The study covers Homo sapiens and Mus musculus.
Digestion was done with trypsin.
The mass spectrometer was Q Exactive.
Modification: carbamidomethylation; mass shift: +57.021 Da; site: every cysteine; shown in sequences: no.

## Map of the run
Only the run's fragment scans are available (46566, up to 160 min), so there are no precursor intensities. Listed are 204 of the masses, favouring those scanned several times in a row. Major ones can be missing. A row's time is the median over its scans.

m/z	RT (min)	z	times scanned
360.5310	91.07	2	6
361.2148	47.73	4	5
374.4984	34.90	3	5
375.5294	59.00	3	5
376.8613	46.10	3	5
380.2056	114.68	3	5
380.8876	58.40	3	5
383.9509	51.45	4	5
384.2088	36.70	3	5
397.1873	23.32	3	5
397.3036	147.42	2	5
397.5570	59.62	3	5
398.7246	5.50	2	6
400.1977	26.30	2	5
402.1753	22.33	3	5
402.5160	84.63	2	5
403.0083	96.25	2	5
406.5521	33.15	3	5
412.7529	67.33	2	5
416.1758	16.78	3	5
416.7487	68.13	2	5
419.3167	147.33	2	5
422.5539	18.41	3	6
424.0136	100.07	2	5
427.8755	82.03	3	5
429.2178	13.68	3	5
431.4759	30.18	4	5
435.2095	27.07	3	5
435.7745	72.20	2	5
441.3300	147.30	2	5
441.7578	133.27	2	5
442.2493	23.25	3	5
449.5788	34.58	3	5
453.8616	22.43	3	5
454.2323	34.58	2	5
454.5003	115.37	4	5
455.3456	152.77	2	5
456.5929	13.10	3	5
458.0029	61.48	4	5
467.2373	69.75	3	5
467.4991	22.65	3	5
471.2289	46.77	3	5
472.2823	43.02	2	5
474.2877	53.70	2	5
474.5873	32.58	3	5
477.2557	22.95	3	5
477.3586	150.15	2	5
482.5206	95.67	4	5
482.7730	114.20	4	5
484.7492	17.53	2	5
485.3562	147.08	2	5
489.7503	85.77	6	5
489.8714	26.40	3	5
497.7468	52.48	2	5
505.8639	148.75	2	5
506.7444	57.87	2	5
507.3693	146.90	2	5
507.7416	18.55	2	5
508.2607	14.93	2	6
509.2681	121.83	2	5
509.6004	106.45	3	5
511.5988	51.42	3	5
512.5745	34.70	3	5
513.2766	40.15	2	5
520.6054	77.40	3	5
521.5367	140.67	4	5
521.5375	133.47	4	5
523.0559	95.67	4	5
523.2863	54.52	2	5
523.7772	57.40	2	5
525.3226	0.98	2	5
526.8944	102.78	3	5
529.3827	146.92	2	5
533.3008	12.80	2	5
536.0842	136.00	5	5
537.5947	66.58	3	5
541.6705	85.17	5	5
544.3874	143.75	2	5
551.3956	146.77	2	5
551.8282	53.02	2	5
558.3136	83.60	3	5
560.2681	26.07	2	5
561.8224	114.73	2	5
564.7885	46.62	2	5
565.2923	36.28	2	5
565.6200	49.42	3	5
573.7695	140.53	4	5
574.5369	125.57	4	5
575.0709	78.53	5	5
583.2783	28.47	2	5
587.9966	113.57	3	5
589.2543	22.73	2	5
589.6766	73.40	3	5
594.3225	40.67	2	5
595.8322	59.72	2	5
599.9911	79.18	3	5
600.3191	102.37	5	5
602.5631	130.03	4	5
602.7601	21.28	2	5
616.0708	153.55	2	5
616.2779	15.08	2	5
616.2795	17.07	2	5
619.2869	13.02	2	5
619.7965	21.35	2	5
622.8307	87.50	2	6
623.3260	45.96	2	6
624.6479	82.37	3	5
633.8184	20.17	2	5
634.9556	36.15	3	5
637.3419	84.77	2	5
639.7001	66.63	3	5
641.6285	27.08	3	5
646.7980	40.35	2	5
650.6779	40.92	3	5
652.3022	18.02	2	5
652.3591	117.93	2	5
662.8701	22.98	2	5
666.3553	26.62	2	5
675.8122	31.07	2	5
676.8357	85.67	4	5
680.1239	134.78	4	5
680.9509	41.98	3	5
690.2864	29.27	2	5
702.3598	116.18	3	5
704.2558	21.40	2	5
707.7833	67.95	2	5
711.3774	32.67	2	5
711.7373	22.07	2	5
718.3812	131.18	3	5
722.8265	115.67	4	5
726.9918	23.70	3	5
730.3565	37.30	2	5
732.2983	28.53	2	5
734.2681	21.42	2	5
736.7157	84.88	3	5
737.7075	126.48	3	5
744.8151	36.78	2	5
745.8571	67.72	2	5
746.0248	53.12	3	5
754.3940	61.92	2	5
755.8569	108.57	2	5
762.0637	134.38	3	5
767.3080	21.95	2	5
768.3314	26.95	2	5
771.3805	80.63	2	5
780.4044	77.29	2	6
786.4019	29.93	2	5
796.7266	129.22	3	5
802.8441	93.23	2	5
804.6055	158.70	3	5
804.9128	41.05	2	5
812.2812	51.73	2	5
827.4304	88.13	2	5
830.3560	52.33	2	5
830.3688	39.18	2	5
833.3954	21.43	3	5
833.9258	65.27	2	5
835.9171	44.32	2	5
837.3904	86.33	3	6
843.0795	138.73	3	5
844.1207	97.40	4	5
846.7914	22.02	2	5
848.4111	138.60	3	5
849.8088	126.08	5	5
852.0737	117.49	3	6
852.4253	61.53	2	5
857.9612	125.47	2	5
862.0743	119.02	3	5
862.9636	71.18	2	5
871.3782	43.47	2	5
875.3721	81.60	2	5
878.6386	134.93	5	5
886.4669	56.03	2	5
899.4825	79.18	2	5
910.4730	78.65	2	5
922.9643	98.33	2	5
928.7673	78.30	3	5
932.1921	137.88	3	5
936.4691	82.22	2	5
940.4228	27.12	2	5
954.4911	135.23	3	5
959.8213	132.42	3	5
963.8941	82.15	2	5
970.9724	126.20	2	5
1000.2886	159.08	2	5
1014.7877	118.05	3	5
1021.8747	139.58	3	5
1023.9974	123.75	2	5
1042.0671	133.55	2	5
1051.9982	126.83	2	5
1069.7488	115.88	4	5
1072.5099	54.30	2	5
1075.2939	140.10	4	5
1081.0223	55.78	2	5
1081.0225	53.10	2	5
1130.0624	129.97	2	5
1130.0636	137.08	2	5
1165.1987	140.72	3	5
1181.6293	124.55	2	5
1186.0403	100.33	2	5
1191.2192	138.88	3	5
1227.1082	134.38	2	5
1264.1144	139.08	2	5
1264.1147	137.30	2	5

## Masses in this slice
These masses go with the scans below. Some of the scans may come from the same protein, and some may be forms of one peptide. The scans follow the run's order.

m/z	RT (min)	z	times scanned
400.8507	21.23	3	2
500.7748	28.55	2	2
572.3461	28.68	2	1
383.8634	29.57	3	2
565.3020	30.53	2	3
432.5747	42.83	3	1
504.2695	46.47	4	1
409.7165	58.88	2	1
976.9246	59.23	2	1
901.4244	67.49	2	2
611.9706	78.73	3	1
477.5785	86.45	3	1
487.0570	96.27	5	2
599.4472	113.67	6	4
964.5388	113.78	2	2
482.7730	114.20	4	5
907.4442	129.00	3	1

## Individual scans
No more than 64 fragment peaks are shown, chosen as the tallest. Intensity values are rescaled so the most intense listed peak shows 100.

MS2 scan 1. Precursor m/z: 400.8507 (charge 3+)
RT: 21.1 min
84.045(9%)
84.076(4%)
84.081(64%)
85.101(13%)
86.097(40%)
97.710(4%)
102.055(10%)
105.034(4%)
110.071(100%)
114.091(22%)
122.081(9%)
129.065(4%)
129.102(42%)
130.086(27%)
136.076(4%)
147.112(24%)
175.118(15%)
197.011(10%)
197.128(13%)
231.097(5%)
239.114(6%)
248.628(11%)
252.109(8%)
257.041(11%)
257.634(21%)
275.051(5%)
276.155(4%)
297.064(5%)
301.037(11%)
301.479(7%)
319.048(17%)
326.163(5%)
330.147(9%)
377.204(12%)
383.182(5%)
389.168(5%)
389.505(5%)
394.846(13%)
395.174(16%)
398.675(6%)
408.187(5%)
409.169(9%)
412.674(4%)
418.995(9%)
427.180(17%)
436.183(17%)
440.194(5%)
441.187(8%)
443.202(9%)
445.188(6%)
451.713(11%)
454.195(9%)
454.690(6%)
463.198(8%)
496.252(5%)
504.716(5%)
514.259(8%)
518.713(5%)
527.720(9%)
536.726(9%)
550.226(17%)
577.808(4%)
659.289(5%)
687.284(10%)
Explained peaks: 84.045 (immonium E-H2O), 84.081 (immonium K-NH3), 86.097 (immonium L/I), 102.055 (immonium E), 129.102 (y1-H2O), 130.086 (y1-NH3), 147.112 (y1), 276.155 (y2), 383.182 (b6++), 394.846 (precursor-H2O+++), 395.174 (precursor-NH3+++), 436.183 (y3), 454.195 (b7-H2O++), 454.690 (b7-NH3++), 463.198 (b7++), 518.713 (b8-H2O++), 527.720 (b8++), 536.726 (y8++)
Best hit: KFSCEICEK
Reliability: good
Close rivals: n/a
From: Zinc finger protein 652 (ZNF652, Q9Y2D9, Homo sapiens) (or a close relative)

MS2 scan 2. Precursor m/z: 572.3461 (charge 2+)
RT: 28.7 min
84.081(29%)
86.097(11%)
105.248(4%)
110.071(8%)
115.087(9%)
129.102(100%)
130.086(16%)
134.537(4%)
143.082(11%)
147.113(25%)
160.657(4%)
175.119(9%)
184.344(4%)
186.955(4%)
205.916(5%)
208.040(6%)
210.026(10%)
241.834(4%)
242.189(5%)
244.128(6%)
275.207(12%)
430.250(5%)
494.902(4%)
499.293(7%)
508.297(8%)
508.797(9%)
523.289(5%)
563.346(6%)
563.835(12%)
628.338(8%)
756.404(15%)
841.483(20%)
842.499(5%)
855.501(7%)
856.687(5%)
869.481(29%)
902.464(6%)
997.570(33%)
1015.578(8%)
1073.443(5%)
Explained peaks: 84.081 (immonium K-NH3), 86.097 (immonium L/I), 115.087 (a2), 129.102 (y1-H2O), 130.086 (y1-NH3), 143.082 (b2), 147.113 (y1), 244.128 (b3), 275.207 (y2), 499.293 (b5), 563.346 (precursor-H2O++), 563.835 (precursor-NH3++), 628.338 (b6), 756.404 (b7), 841.483 (a8), 869.481 (b8), 997.570 (b9)
Best hit: AATVREQLKK
Reliability: firm
Close rivals: n/a
From: Probable ATP-dependent RNA helicase DHX35 (DHX35, Q9H5Z1, Homo sapiens)

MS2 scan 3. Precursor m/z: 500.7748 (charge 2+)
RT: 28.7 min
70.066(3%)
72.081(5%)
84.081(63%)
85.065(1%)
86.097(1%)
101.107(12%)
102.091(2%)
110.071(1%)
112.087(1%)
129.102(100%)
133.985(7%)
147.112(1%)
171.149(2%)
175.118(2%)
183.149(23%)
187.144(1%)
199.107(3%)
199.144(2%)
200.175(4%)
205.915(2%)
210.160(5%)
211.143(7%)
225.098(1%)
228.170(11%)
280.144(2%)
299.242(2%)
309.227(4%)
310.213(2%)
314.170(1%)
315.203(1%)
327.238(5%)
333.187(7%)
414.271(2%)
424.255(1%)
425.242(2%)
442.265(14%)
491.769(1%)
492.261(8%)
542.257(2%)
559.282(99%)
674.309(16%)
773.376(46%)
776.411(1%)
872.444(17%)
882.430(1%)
Explained peaks: 70.066 (immonium P), 72.081 (immonium V), 84.081 (immonium K-NH3), 101.107 (a1), 112.087 (immonium R-NH3), 171.149 (int VV-CO), 175.118 (y1), 199.144 (int VV), 200.175 (a2), 210.160 (b2-H2O), 211.143 (b2-NH3), 228.170 (b2), 280.144 (y5++), 299.242 (a3), 309.227 (b3-H2O), 310.213 (b3-NH3), 314.170 (int VVD), 327.238 (b3), 333.187 (y3), 414.271 (a4), 424.255 (b4-H2O), 425.242 (b4-NH3), 442.265 (b4), 491.769 (precursor-H2O++), 492.261 (precursor-NH3++), 542.257 (y5-NH3), 559.282 (y5), 674.309 (y6), 773.376 (y7), 872.444 (y8)
Best hit: KVVDPETGR
Reliability: firm
Close rivals: n/a
From: ADP-ribosylation factor-like protein 6-interacting protein 4 (ARL6IP4, Q66PJ3, Homo sapiens)

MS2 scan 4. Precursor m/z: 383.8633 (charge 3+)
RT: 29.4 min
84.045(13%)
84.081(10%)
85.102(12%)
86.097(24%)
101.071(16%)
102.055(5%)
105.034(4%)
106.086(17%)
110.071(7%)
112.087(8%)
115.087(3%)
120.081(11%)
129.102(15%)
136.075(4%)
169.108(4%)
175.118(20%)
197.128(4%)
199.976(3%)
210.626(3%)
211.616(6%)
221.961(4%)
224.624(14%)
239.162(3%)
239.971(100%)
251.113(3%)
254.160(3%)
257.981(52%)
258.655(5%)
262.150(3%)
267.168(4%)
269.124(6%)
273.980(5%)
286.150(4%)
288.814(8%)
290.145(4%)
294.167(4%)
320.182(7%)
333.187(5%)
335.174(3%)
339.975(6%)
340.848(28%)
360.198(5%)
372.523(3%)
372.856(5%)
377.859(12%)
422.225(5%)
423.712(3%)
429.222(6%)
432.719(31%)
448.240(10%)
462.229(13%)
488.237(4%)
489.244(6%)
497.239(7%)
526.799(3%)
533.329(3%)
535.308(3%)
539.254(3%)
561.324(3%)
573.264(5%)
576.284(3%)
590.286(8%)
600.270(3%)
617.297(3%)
Explained peaks: 84.045 (immonium E-H2O), 102.055 (a1), 112.087 (immonium R-NH3), 120.081 (immonium F), 175.118 (y1), 269.124 (b2-NH3), 286.150 (b2), 288.814 (y7+++), 290.145 (y2), 340.848 (y8+++), 377.859 (precursor-H2O+++), 423.712 (y7-H2O++), 429.222 (y3-NH3), 432.719 (y7++), 488.237 (b8++), 539.254 (b5-H2O), 576.284 (y4-NH3)
Best hit: ERPSSFRDR
Reliability: good
Close rivals: n/a
From: Arginine/serine-rich protein PNISR (PNISR, Q8TF01, Homo sapiens)
Another precursor seems to contribute: RHQLQEANR (3+, m/z 384.54): 294.167 (b2), 360.198 (y3), 422.225 (b3), 489.244 (y4), 535.308 (b4), 617.297 (y5)

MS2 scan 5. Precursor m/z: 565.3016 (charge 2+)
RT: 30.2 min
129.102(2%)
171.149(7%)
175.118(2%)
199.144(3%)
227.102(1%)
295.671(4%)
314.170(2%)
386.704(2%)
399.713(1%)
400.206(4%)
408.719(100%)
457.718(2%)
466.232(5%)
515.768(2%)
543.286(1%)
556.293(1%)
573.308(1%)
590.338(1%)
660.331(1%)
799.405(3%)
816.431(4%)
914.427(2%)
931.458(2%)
Explained peaks: 171.149 (a2), 175.118 (y1), 199.144 (b2), 227.102 (int PE), 295.671 (y5++), 314.170 (b3), 399.713 (y7-H2O++), 400.206 (y7-NH3++), 408.719 (y7++), 457.718 (y8-NH3++), 466.232 (y8++), 515.768 (y9++), 556.293 (precursor-H2O++), 573.308 (y5-NH3), 590.338 (y5), 799.405 (y7-NH3), 816.431 (y7), 914.427 (y8-NH3), 931.458 (y8)
Best hit: VVDPETGRTR
Reliability: firm
Close rivals: n/a
From: ADP-ribosylation factor-like protein 6-interacting protein 4 (ARL6IP4, Q66PJ3, Homo sapiens)

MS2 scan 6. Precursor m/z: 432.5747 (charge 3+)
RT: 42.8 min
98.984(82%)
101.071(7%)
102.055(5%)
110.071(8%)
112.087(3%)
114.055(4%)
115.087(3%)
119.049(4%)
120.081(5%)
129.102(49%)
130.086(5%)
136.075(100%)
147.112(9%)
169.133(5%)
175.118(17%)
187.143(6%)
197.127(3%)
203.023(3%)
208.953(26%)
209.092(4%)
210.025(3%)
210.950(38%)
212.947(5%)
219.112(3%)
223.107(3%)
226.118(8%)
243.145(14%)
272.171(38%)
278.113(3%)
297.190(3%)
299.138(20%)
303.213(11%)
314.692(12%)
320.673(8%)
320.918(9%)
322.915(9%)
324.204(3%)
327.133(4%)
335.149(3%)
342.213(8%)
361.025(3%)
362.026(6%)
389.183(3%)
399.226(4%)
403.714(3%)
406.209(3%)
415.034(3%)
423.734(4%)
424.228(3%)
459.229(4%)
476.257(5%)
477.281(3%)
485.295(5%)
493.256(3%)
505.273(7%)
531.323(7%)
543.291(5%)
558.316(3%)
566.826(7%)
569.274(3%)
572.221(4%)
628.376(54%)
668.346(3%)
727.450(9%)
Explained peaks: 102.055 (immonium E), 112.087 (immonium R-NH3), 136.075 (immonium Y), 175.118 (y1), 299.138 (a2), 303.213 (y2), 314.692 (y5++), 327.133 (b2), 342.213 (int NKV), 406.209 (int YNK), 485.295 (y8++), 505.273 (int YNKV), 531.323 (y4), 558.316 (y9-NH3++), 566.826 (y9++), 569.274 (b4), 628.376 (y5), 727.450 (y6)
Best hit: YYNKVPVEKR
Reliability: firm
Close rivals: n/a
From: DNA topoisomerase 1 (TOP1, P11387, Homo sapiens)

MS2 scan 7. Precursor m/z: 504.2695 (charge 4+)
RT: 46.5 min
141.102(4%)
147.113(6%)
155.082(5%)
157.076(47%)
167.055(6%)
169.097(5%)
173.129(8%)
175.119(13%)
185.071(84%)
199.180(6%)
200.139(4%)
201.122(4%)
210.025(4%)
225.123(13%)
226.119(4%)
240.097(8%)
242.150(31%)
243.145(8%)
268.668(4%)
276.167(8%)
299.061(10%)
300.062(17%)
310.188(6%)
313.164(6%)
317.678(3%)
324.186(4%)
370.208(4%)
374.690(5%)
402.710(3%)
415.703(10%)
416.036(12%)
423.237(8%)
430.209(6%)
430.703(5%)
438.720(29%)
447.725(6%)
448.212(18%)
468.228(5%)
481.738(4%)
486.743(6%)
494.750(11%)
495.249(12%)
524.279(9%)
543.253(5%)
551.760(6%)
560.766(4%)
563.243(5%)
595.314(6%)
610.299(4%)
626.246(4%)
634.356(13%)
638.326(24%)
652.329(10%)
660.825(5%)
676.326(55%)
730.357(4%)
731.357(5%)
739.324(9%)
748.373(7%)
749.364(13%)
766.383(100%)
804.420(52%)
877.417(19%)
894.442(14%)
Explained peaks: -
Best hit: no confident match

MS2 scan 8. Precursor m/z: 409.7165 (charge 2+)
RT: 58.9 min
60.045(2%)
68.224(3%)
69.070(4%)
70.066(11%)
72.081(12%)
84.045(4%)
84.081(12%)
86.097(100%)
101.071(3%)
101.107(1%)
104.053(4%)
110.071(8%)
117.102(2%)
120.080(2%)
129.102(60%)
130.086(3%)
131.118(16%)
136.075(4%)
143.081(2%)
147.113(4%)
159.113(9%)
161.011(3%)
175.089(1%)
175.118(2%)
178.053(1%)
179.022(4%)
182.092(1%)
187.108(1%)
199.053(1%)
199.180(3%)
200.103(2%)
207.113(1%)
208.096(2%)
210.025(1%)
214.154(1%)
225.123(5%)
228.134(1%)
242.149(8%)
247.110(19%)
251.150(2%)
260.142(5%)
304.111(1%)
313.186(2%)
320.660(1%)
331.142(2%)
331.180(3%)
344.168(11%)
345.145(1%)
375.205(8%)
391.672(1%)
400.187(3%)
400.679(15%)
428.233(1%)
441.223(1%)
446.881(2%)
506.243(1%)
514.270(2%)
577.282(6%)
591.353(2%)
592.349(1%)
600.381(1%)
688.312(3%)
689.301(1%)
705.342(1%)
Explained peaks: 70.066 (immonium P), 84.045 (immonium Q-NH3), 84.081 (immonium K-NH3), 86.097 (immonium L/I), 101.071 (immonium Q), 101.107 (immonium K), 104.053 (immonium M), 200.103 (int QA), 214.154 (a2), 225.123 (b2-NH3), 242.149 (b2), 247.110 (y2), 260.142 (int MK), 313.186 (b3), 331.142 (int QAM), 331.180 (int AMK), 375.205 (y3), 428.233 (int AMKP), 506.243 (y4), 577.282 (y5), 688.312 (y6-NH3), 705.342 (y6)
Best hit: IQAMKPM
Reliability: firm
Close rivals: n/a
From: ADP-ribosylation factor-like protein 6-interacting protein 4 (ARL6IP4, Q66PJ3, Homo sapiens)

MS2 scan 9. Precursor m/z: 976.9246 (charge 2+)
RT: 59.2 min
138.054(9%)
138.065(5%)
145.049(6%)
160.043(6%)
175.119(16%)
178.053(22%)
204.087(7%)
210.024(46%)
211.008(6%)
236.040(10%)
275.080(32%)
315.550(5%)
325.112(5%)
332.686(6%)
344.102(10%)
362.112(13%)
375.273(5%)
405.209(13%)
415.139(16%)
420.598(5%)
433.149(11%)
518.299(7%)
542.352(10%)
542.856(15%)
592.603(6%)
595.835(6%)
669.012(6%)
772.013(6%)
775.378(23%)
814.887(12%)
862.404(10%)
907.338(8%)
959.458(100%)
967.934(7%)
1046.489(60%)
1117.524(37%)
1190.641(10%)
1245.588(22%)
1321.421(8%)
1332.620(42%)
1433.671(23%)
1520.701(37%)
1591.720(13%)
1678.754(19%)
Explained peaks: 175.119 (y1), 275.080 (b2), 344.102 (b3-H2O), 362.112 (b3), 405.209 (y3), 415.139 (b4-H2O), 433.149 (b4), 518.299 (y4), 775.378 (y6), 862.404 (y7), 959.458 (y8), 1046.489 (y9), 1117.524 (y10), 1245.588 (y11), 1332.620 (y12), 1433.671 (y13), 1520.701 (y14), 1591.720 (y15), 1678.754 (y16)
Best hit: NCSASTSQASPSPCITER
Reliability: firm
Close rivals: n/a
From: a variant or close relative of ADP-ribosylation factor-like protein 6-interacting protein 4 (ARL6IP4, Q66PJ3, Homo sapiens)

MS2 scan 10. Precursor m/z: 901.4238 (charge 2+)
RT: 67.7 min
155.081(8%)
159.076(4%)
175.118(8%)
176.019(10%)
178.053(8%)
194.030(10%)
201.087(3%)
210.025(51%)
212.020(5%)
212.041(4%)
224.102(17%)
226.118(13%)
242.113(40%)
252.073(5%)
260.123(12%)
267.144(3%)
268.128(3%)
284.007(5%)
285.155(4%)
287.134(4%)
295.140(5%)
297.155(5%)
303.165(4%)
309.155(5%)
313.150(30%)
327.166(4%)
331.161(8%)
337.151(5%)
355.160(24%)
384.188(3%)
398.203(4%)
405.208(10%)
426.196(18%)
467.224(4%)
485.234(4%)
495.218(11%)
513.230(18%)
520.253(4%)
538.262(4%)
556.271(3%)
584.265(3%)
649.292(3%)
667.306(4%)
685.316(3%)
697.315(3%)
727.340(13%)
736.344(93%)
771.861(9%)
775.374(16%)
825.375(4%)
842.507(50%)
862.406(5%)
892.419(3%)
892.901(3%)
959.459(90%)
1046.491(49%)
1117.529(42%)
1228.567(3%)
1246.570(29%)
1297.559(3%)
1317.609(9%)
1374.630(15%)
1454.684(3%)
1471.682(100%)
Explained peaks: 155.081 (int PG), 159.076 (b2), 175.118 (y1), 201.087 (int AE), 226.118 (int APG), 242.113 (b3-H2O), 260.123 (b3), 287.134 (y2-NH3), 297.155 (int APGA), 303.165 (a4), 313.150 (b4-H2O), 327.166 (int TAPG), 331.161 (b4), 355.160 (int PGAE), 405.208 (y3), 426.196 (int PGAEA), 467.224 (b6-H2O), 485.234 (b6), 513.230 (int PGAEAS), 538.262 (b7-H2O), 556.271 (b7), 667.306 (b8-H2O), 685.316 (b8), 727.340 (y14-H2O++), 736.344 (y14++), 771.861 (y15++), 775.374 (y6), 825.375 (b10-H2O), 862.406 (y7), 892.419 (precursor-H2O++), 892.901 (precursor-NH3++), 959.459 (y8), 1046.491 (y9), 1117.529 (y10), 1228.567 (y11-H2O), 1246.570 (y11), 1317.609 (y12), 1374.630 (y13), 1471.682 (y14)
Best hit: ASTAPGAEASPSPCITER
Reliability: firm
Close rivals: n/a
From: ADP-ribosylation factor-like protein 6-interacting protein 4 (ARL6IP4, Q66PJ3, Homo sapiens)

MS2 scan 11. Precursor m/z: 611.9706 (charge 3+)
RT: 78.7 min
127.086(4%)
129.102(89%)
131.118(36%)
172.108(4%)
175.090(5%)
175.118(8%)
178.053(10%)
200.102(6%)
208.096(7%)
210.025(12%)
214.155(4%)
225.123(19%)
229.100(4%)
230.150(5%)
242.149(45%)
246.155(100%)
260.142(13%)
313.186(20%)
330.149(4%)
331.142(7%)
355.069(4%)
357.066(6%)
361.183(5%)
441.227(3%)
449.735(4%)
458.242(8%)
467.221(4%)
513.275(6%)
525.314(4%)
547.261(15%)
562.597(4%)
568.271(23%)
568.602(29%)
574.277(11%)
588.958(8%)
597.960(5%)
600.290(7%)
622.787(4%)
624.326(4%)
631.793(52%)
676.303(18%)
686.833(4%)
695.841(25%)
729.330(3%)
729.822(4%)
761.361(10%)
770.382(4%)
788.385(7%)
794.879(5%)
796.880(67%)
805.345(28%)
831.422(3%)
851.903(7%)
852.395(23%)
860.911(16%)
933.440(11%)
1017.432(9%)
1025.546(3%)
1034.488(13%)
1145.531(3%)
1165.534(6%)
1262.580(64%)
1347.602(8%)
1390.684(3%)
Relative to scan 8, this peptide measures about 1015.47 Da heavier. The peaks in common include scan 8's b2 and b3. Moved by the same mass: that scan's y2 to 1262.580 (y10 here), y3 to 1390.684 (y11 here).
Explained peaks: 172.108 (int QA-CO), 175.118 (y1), 200.102 (int QA), 214.155 (a2), 225.123 (b2-NH3), 229.100 (int PM), 230.150 (int TK), 242.149 (b2), 246.155 (y2), 260.142 (int MK), 313.186 (b3), 330.149 (int PMT), 331.142 (int QAM), 361.183 (y3), 458.242 (int KPMT), 467.221 (y7++), 547.261 (y4), 574.277 (y14+++), 622.787 (y10-H2O++), 631.793 (y10++), 676.303 (y5), 686.833 (y11-H2O++), 695.841 (y11++), 761.361 (y12++), 794.879 (b13++), 796.880 (y13++), 805.345 (y6), 851.903 (y14-H2O++), 852.395 (y14-NH3++), 860.911 (y14++), 933.440 (y7), 1034.488 (y8), 1165.534 (y9), 1262.580 (y10), 1390.684 (y11)
Best hit: IQAMKPMTKEEWDAR
Reliability: firm
Close rivals: n/a
From: ADP-ribosylation factor-like protein 6-interacting protein 4 (ARL6IP4, Q66PJ3, Homo sapiens)

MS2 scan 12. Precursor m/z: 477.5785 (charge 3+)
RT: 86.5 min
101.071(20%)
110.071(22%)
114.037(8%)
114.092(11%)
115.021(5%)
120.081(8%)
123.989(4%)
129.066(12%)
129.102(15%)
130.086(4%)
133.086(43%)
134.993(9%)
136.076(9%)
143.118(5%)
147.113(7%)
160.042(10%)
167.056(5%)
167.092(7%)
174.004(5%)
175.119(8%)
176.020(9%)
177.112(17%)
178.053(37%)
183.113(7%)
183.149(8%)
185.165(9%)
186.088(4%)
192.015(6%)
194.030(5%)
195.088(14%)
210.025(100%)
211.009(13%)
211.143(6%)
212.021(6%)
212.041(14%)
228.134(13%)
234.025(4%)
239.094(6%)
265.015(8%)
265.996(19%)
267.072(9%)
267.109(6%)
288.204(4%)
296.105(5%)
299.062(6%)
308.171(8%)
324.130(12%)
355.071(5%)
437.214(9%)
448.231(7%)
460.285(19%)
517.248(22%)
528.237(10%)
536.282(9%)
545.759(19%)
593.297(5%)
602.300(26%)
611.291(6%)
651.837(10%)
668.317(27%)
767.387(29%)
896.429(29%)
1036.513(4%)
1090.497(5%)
Explained peaks: 101.071 (a2), 110.071 (immonium H), 129.066 (b2), 136.076 (immonium Y), 175.119 (y1), 228.134 (b3), 288.204 (y2), 308.171 (int LGH), 324.130 (int GHE), 437.214 (int LGHE), 448.231 (y3), 517.248 (y8++), 545.759 (y9++), 593.297 (y10-H2O++), 602.300 (y10++), 611.291 (y4), 651.837 (y11++), 668.317 (y5), 767.387 (y6), 896.429 (y7)
Best hit: GAVLGHEVGYCIR
Reliability: firm
Close rivals: n/a
From: Probable ATP-dependent RNA helicase DHX35 (DHX35, Q9H5Z1, Homo sapiens)

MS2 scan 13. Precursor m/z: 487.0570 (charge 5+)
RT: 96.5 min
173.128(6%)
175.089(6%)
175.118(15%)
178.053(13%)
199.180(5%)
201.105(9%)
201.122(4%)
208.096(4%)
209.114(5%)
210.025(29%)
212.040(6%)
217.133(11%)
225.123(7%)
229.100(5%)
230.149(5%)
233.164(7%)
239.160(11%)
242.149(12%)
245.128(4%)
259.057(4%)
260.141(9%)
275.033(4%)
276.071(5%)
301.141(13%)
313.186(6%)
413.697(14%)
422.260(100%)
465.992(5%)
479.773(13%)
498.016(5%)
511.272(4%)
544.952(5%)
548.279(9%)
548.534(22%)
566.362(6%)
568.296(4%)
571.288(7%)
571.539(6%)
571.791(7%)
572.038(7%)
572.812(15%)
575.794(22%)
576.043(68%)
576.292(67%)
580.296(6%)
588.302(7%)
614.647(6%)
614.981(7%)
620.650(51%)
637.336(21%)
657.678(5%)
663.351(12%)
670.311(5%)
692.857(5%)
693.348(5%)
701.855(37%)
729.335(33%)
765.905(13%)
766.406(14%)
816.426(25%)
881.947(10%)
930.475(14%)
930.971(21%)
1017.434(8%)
Against scan 11, this peptide measures about 597.36 Da heavier. The peaks in common include that scan's b2, b3 and y1. Shifted by that mass, divided by the ion's charge: that scan's y7++ to 765.905 (y12++ here), y10++ to 930.475 (y15++ here).
Explained peaks: 173.128 (int SI-CO), 175.118 (y1), 201.105 (int PM-CO), 201.122 (int SI), 225.123 (b2-NH3), 229.100 (int PM), 230.149 (int TK), 242.149 (b2), 260.141 (int MK), 313.186 (b3), 422.260 (y7++), 479.773 (y8++), 571.288 (b10-NH3++), 571.791 (b10-NH3++ iso1), 572.812 (y9++), 588.302 (y14+++), 620.650 (y15+++), 637.336 (y10++), 663.351 (y16+++), 692.857 (y11-H2O++), 693.348 (y11-NH3++), 701.855 (y11++), 765.905 (y12++), 766.406 (y12++ iso1), 816.426 (y13++), 881.947 (y14++), 930.475 (y15++), 930.971 (y15++ iso1)
Best hit: IQAMKPMTKEEWDARQSIIR
Reliability: firm
Close rivals: n/a
From: ADP-ribosylation factor-like protein 6-interacting protein 4 (ARL6IP4, Q66PJ3, Homo sapiens)

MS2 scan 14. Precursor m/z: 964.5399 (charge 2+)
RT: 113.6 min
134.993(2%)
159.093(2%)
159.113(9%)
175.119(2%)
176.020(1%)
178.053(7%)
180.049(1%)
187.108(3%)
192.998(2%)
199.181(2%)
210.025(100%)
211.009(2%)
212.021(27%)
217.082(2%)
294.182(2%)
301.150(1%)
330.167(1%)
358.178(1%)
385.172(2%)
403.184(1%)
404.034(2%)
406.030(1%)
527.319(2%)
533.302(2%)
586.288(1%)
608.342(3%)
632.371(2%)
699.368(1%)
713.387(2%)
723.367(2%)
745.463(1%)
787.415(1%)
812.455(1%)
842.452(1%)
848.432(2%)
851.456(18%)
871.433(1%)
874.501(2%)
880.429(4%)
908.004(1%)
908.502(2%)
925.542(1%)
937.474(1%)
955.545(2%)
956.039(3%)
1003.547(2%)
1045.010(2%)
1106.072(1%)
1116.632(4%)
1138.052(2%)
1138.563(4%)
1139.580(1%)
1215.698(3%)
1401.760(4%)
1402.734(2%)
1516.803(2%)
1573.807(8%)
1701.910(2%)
Explained peaks: 175.119 (y1), 199.181 (a2), 301.150 (int KGD), 527.319 (b5), 533.302 (y4), 608.342 (y10++), 632.371 (y5), 713.387 (b7), 745.463 (y6), 787.415 (y14++), 812.455 (b8), 842.452 (y15-H2O++), 851.456 (y15++), 874.501 (y7), 908.004 (y16++), 908.502 (b9-NH3), 925.542 (b9), 955.545 (precursor-H2O++), 956.039 (precursor-NH3++), 1003.547 (y8), 1116.632 (y9), 1215.698 (y10), 1401.760 (y12), 1516.803 (y13), 1573.807 (y14), 1701.910 (y15)
Best hit: LIKGDGEVLEEIVTKER
Reliability: firm
Close rivals: n/a
From: ADP-ribosylation factor-like protein 6-interacting protein 4 (ARL6IP4, Q66PJ3, Homo sapiens)

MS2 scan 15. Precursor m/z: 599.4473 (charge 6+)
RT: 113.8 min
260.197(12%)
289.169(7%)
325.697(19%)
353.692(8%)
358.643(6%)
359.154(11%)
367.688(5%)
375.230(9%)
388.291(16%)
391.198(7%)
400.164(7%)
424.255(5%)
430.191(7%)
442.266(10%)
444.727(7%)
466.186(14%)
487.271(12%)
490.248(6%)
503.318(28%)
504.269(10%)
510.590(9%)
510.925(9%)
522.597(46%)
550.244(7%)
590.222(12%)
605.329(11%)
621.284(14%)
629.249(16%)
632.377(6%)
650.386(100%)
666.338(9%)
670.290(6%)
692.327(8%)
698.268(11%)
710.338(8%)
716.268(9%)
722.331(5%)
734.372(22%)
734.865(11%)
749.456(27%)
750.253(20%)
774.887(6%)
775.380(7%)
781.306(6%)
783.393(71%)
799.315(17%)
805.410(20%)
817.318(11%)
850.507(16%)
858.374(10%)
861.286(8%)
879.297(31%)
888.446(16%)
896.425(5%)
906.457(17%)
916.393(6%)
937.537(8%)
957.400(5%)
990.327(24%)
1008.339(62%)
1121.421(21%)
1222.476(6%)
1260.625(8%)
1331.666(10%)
Explained peaks: -
Best hit: not identified

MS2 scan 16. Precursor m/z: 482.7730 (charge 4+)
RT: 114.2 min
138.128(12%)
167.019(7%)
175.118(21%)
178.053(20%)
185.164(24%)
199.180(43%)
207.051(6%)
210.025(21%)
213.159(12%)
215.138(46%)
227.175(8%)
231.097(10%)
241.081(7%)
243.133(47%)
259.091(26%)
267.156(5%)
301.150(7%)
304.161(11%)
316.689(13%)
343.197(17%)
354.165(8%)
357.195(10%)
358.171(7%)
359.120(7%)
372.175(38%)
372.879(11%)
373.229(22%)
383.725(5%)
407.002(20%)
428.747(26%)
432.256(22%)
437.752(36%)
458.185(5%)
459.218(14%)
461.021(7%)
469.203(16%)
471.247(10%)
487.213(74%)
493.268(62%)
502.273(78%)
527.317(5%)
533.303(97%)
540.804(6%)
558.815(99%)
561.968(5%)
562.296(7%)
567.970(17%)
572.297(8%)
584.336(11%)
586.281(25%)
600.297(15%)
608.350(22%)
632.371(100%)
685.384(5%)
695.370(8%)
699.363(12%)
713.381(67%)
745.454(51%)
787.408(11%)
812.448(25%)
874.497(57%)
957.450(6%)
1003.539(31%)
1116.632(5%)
Same neutral mass as scan 14, in a different charge state. The peaks in common include scan 14's y4, y5, y6, y7, y8, y9, y10++ and y14++.
Explained peaks: 175.118 (y1), 185.164 (int VL-CO), 199.180 (a2), 213.159 (int VL), 215.138 (int LE-CO), 227.175 (b2), 231.097 (int EE-CO), 241.081 (int EE-H2O), 243.133 (int LE), 259.091 (int EE), 267.156 (y4++), 301.150 (int KGD), 304.161 (y2), 316.689 (y5++), 354.165 (int LEE-H2O), 357.195 (b7++), 358.171 (int KGDG), 359.120 (int GDGE), 372.175 (int LEE), 372.879 (y9+++), 373.229 (y6++), 428.747 (y7-H2O++), 432.256 (y3), 437.752 (y7++), 471.247 (int EVLE), 493.268 (y8-H2O++), 502.273 (y8++), 527.317 (b5), 533.303 (y4), 558.815 (y9++), 567.970 (y15+++), 584.336 (b6), 608.350 (y10++), 632.371 (y5), 685.384 (a7), 695.370 (b7-H2O), 713.381 (b7), 745.454 (y6), 787.408 (y14++), 812.448 (b8), 874.497 (y7), 1003.539 (y8), 1116.632 (y9)
Best hit: LIKGDGEVLEEIVTKER
Reliability: firm
Close rivals: n/a
From: ADP-ribosylation factor-like protein 6-interacting protein 4 (ARL6IP4, Q66PJ3, Homo sapiens)

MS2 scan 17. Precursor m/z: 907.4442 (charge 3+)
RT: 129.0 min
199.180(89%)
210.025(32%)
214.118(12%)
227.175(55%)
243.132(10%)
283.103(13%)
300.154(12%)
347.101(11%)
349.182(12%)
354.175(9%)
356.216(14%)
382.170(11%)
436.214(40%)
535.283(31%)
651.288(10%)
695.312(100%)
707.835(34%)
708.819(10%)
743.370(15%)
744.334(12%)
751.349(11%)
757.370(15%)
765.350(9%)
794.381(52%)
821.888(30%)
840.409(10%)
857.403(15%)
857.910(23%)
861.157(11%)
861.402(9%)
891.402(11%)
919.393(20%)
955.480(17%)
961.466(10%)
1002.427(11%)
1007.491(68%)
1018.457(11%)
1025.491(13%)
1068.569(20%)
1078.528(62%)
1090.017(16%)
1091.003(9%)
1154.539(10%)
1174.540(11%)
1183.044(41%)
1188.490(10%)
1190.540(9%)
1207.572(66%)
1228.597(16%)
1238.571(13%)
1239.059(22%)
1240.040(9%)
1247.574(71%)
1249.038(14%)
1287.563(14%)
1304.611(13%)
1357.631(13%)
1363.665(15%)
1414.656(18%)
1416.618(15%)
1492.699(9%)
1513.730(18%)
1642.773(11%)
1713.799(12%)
Explained peaks: 199.180 (a2), 214.118 (int VN), 227.175 (b2), 243.132 (int LE), 300.154 (int LEG), 347.101 (int CEG), 349.182 (y3), 356.216 (b3), 436.214 (y4), 535.283 (y5), 695.312 (y6), 707.835 (b12++), 757.370 (b13++), 794.381 (y7), 821.888 (b14++), 857.403 (b15++), 857.910 (b15++ iso1), 891.402 (y8-NH3), 955.480 (b8), 961.466 (y17++), 1007.491 (y9), 1025.491 (y18++), 1068.569 (b9), 1078.528 (y10), 1090.017 (y19++), 1154.539 (y20++), 1174.540 (y21-NH3++), 1183.044 (y21++), 1190.540 (y11-NH3), 1207.572 (y11), 1228.597 (b10), 1238.571 (y22-H2O++), 1239.059 (y22-NH3++), 1247.574 (y22++), 1357.631 (b11), 1363.665 (y13), 1414.656 (b12), 1492.699 (y14), 1513.730 (b13), 1642.773 (b14), 1713.799 (b15)
Best hit: LLEGEEQRLCEGVEAVNVCVSSSR
Reliability: good
Close rivals: n/a
From: Keratin, type II cuticular Hb3 (KRT83, P78385, Homo sapiens) (or a close relative), a common contaminant

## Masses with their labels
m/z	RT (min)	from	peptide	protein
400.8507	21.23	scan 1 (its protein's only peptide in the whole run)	KFSCEICEK	ZNF652 (or a close relative) (rests on one peptide)
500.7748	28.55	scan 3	KVVDPETGR	ARL6IP4
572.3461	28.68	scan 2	AATVREQLKK	DHX35
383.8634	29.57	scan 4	ERPSSFRDR	PNISR
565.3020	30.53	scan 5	VVDPETGRTR	ARL6IP4
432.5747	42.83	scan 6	YYNKVPVEKR	TOP1
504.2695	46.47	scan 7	unknown	-
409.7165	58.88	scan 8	IQAMKPM	ARL6IP4
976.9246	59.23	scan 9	NCSASTSQASPSPCITER	a variant or close relative of ARL6IP4
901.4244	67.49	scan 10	ASTAPGAEASPSPCITER	ARL6IP4
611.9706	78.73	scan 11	IQAMKPMTKEEWDAR	ARL6IP4
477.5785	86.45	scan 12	GAVLGHEVGYCIR	DHX35
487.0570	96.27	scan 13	IQAMKPMTKEEWDARQSIIR	ARL6IP4
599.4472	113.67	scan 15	unknown	-
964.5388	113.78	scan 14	LIKGDGEVLEEIVTKER	ARL6IP4
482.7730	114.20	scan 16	LIKGDGEVLEEIVTKER	ARL6IP4
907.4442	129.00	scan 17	LLEGEEQRLCEGVEAVNVCVSSSR	KRT83 of Homo sapiens (or a close relative), a contaminant

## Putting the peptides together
- Scans 2 and 12: 2 peptides of Probable ATP-dependent RNA helicase DHX35 (DHX35, Q9H5Z1, Homo sapiens). These scans cover residues 125-137 and 578-587 of its 703 residues.
- Scans 3, 5, 8, 9, 10, 11, 13, 14 and 16: 8 peptides of ADP-ribosylation factor-like protein 6-interacting protein 4 (ARL6IP4, Q66PJ3, Homo sapiens) or of its close relatives.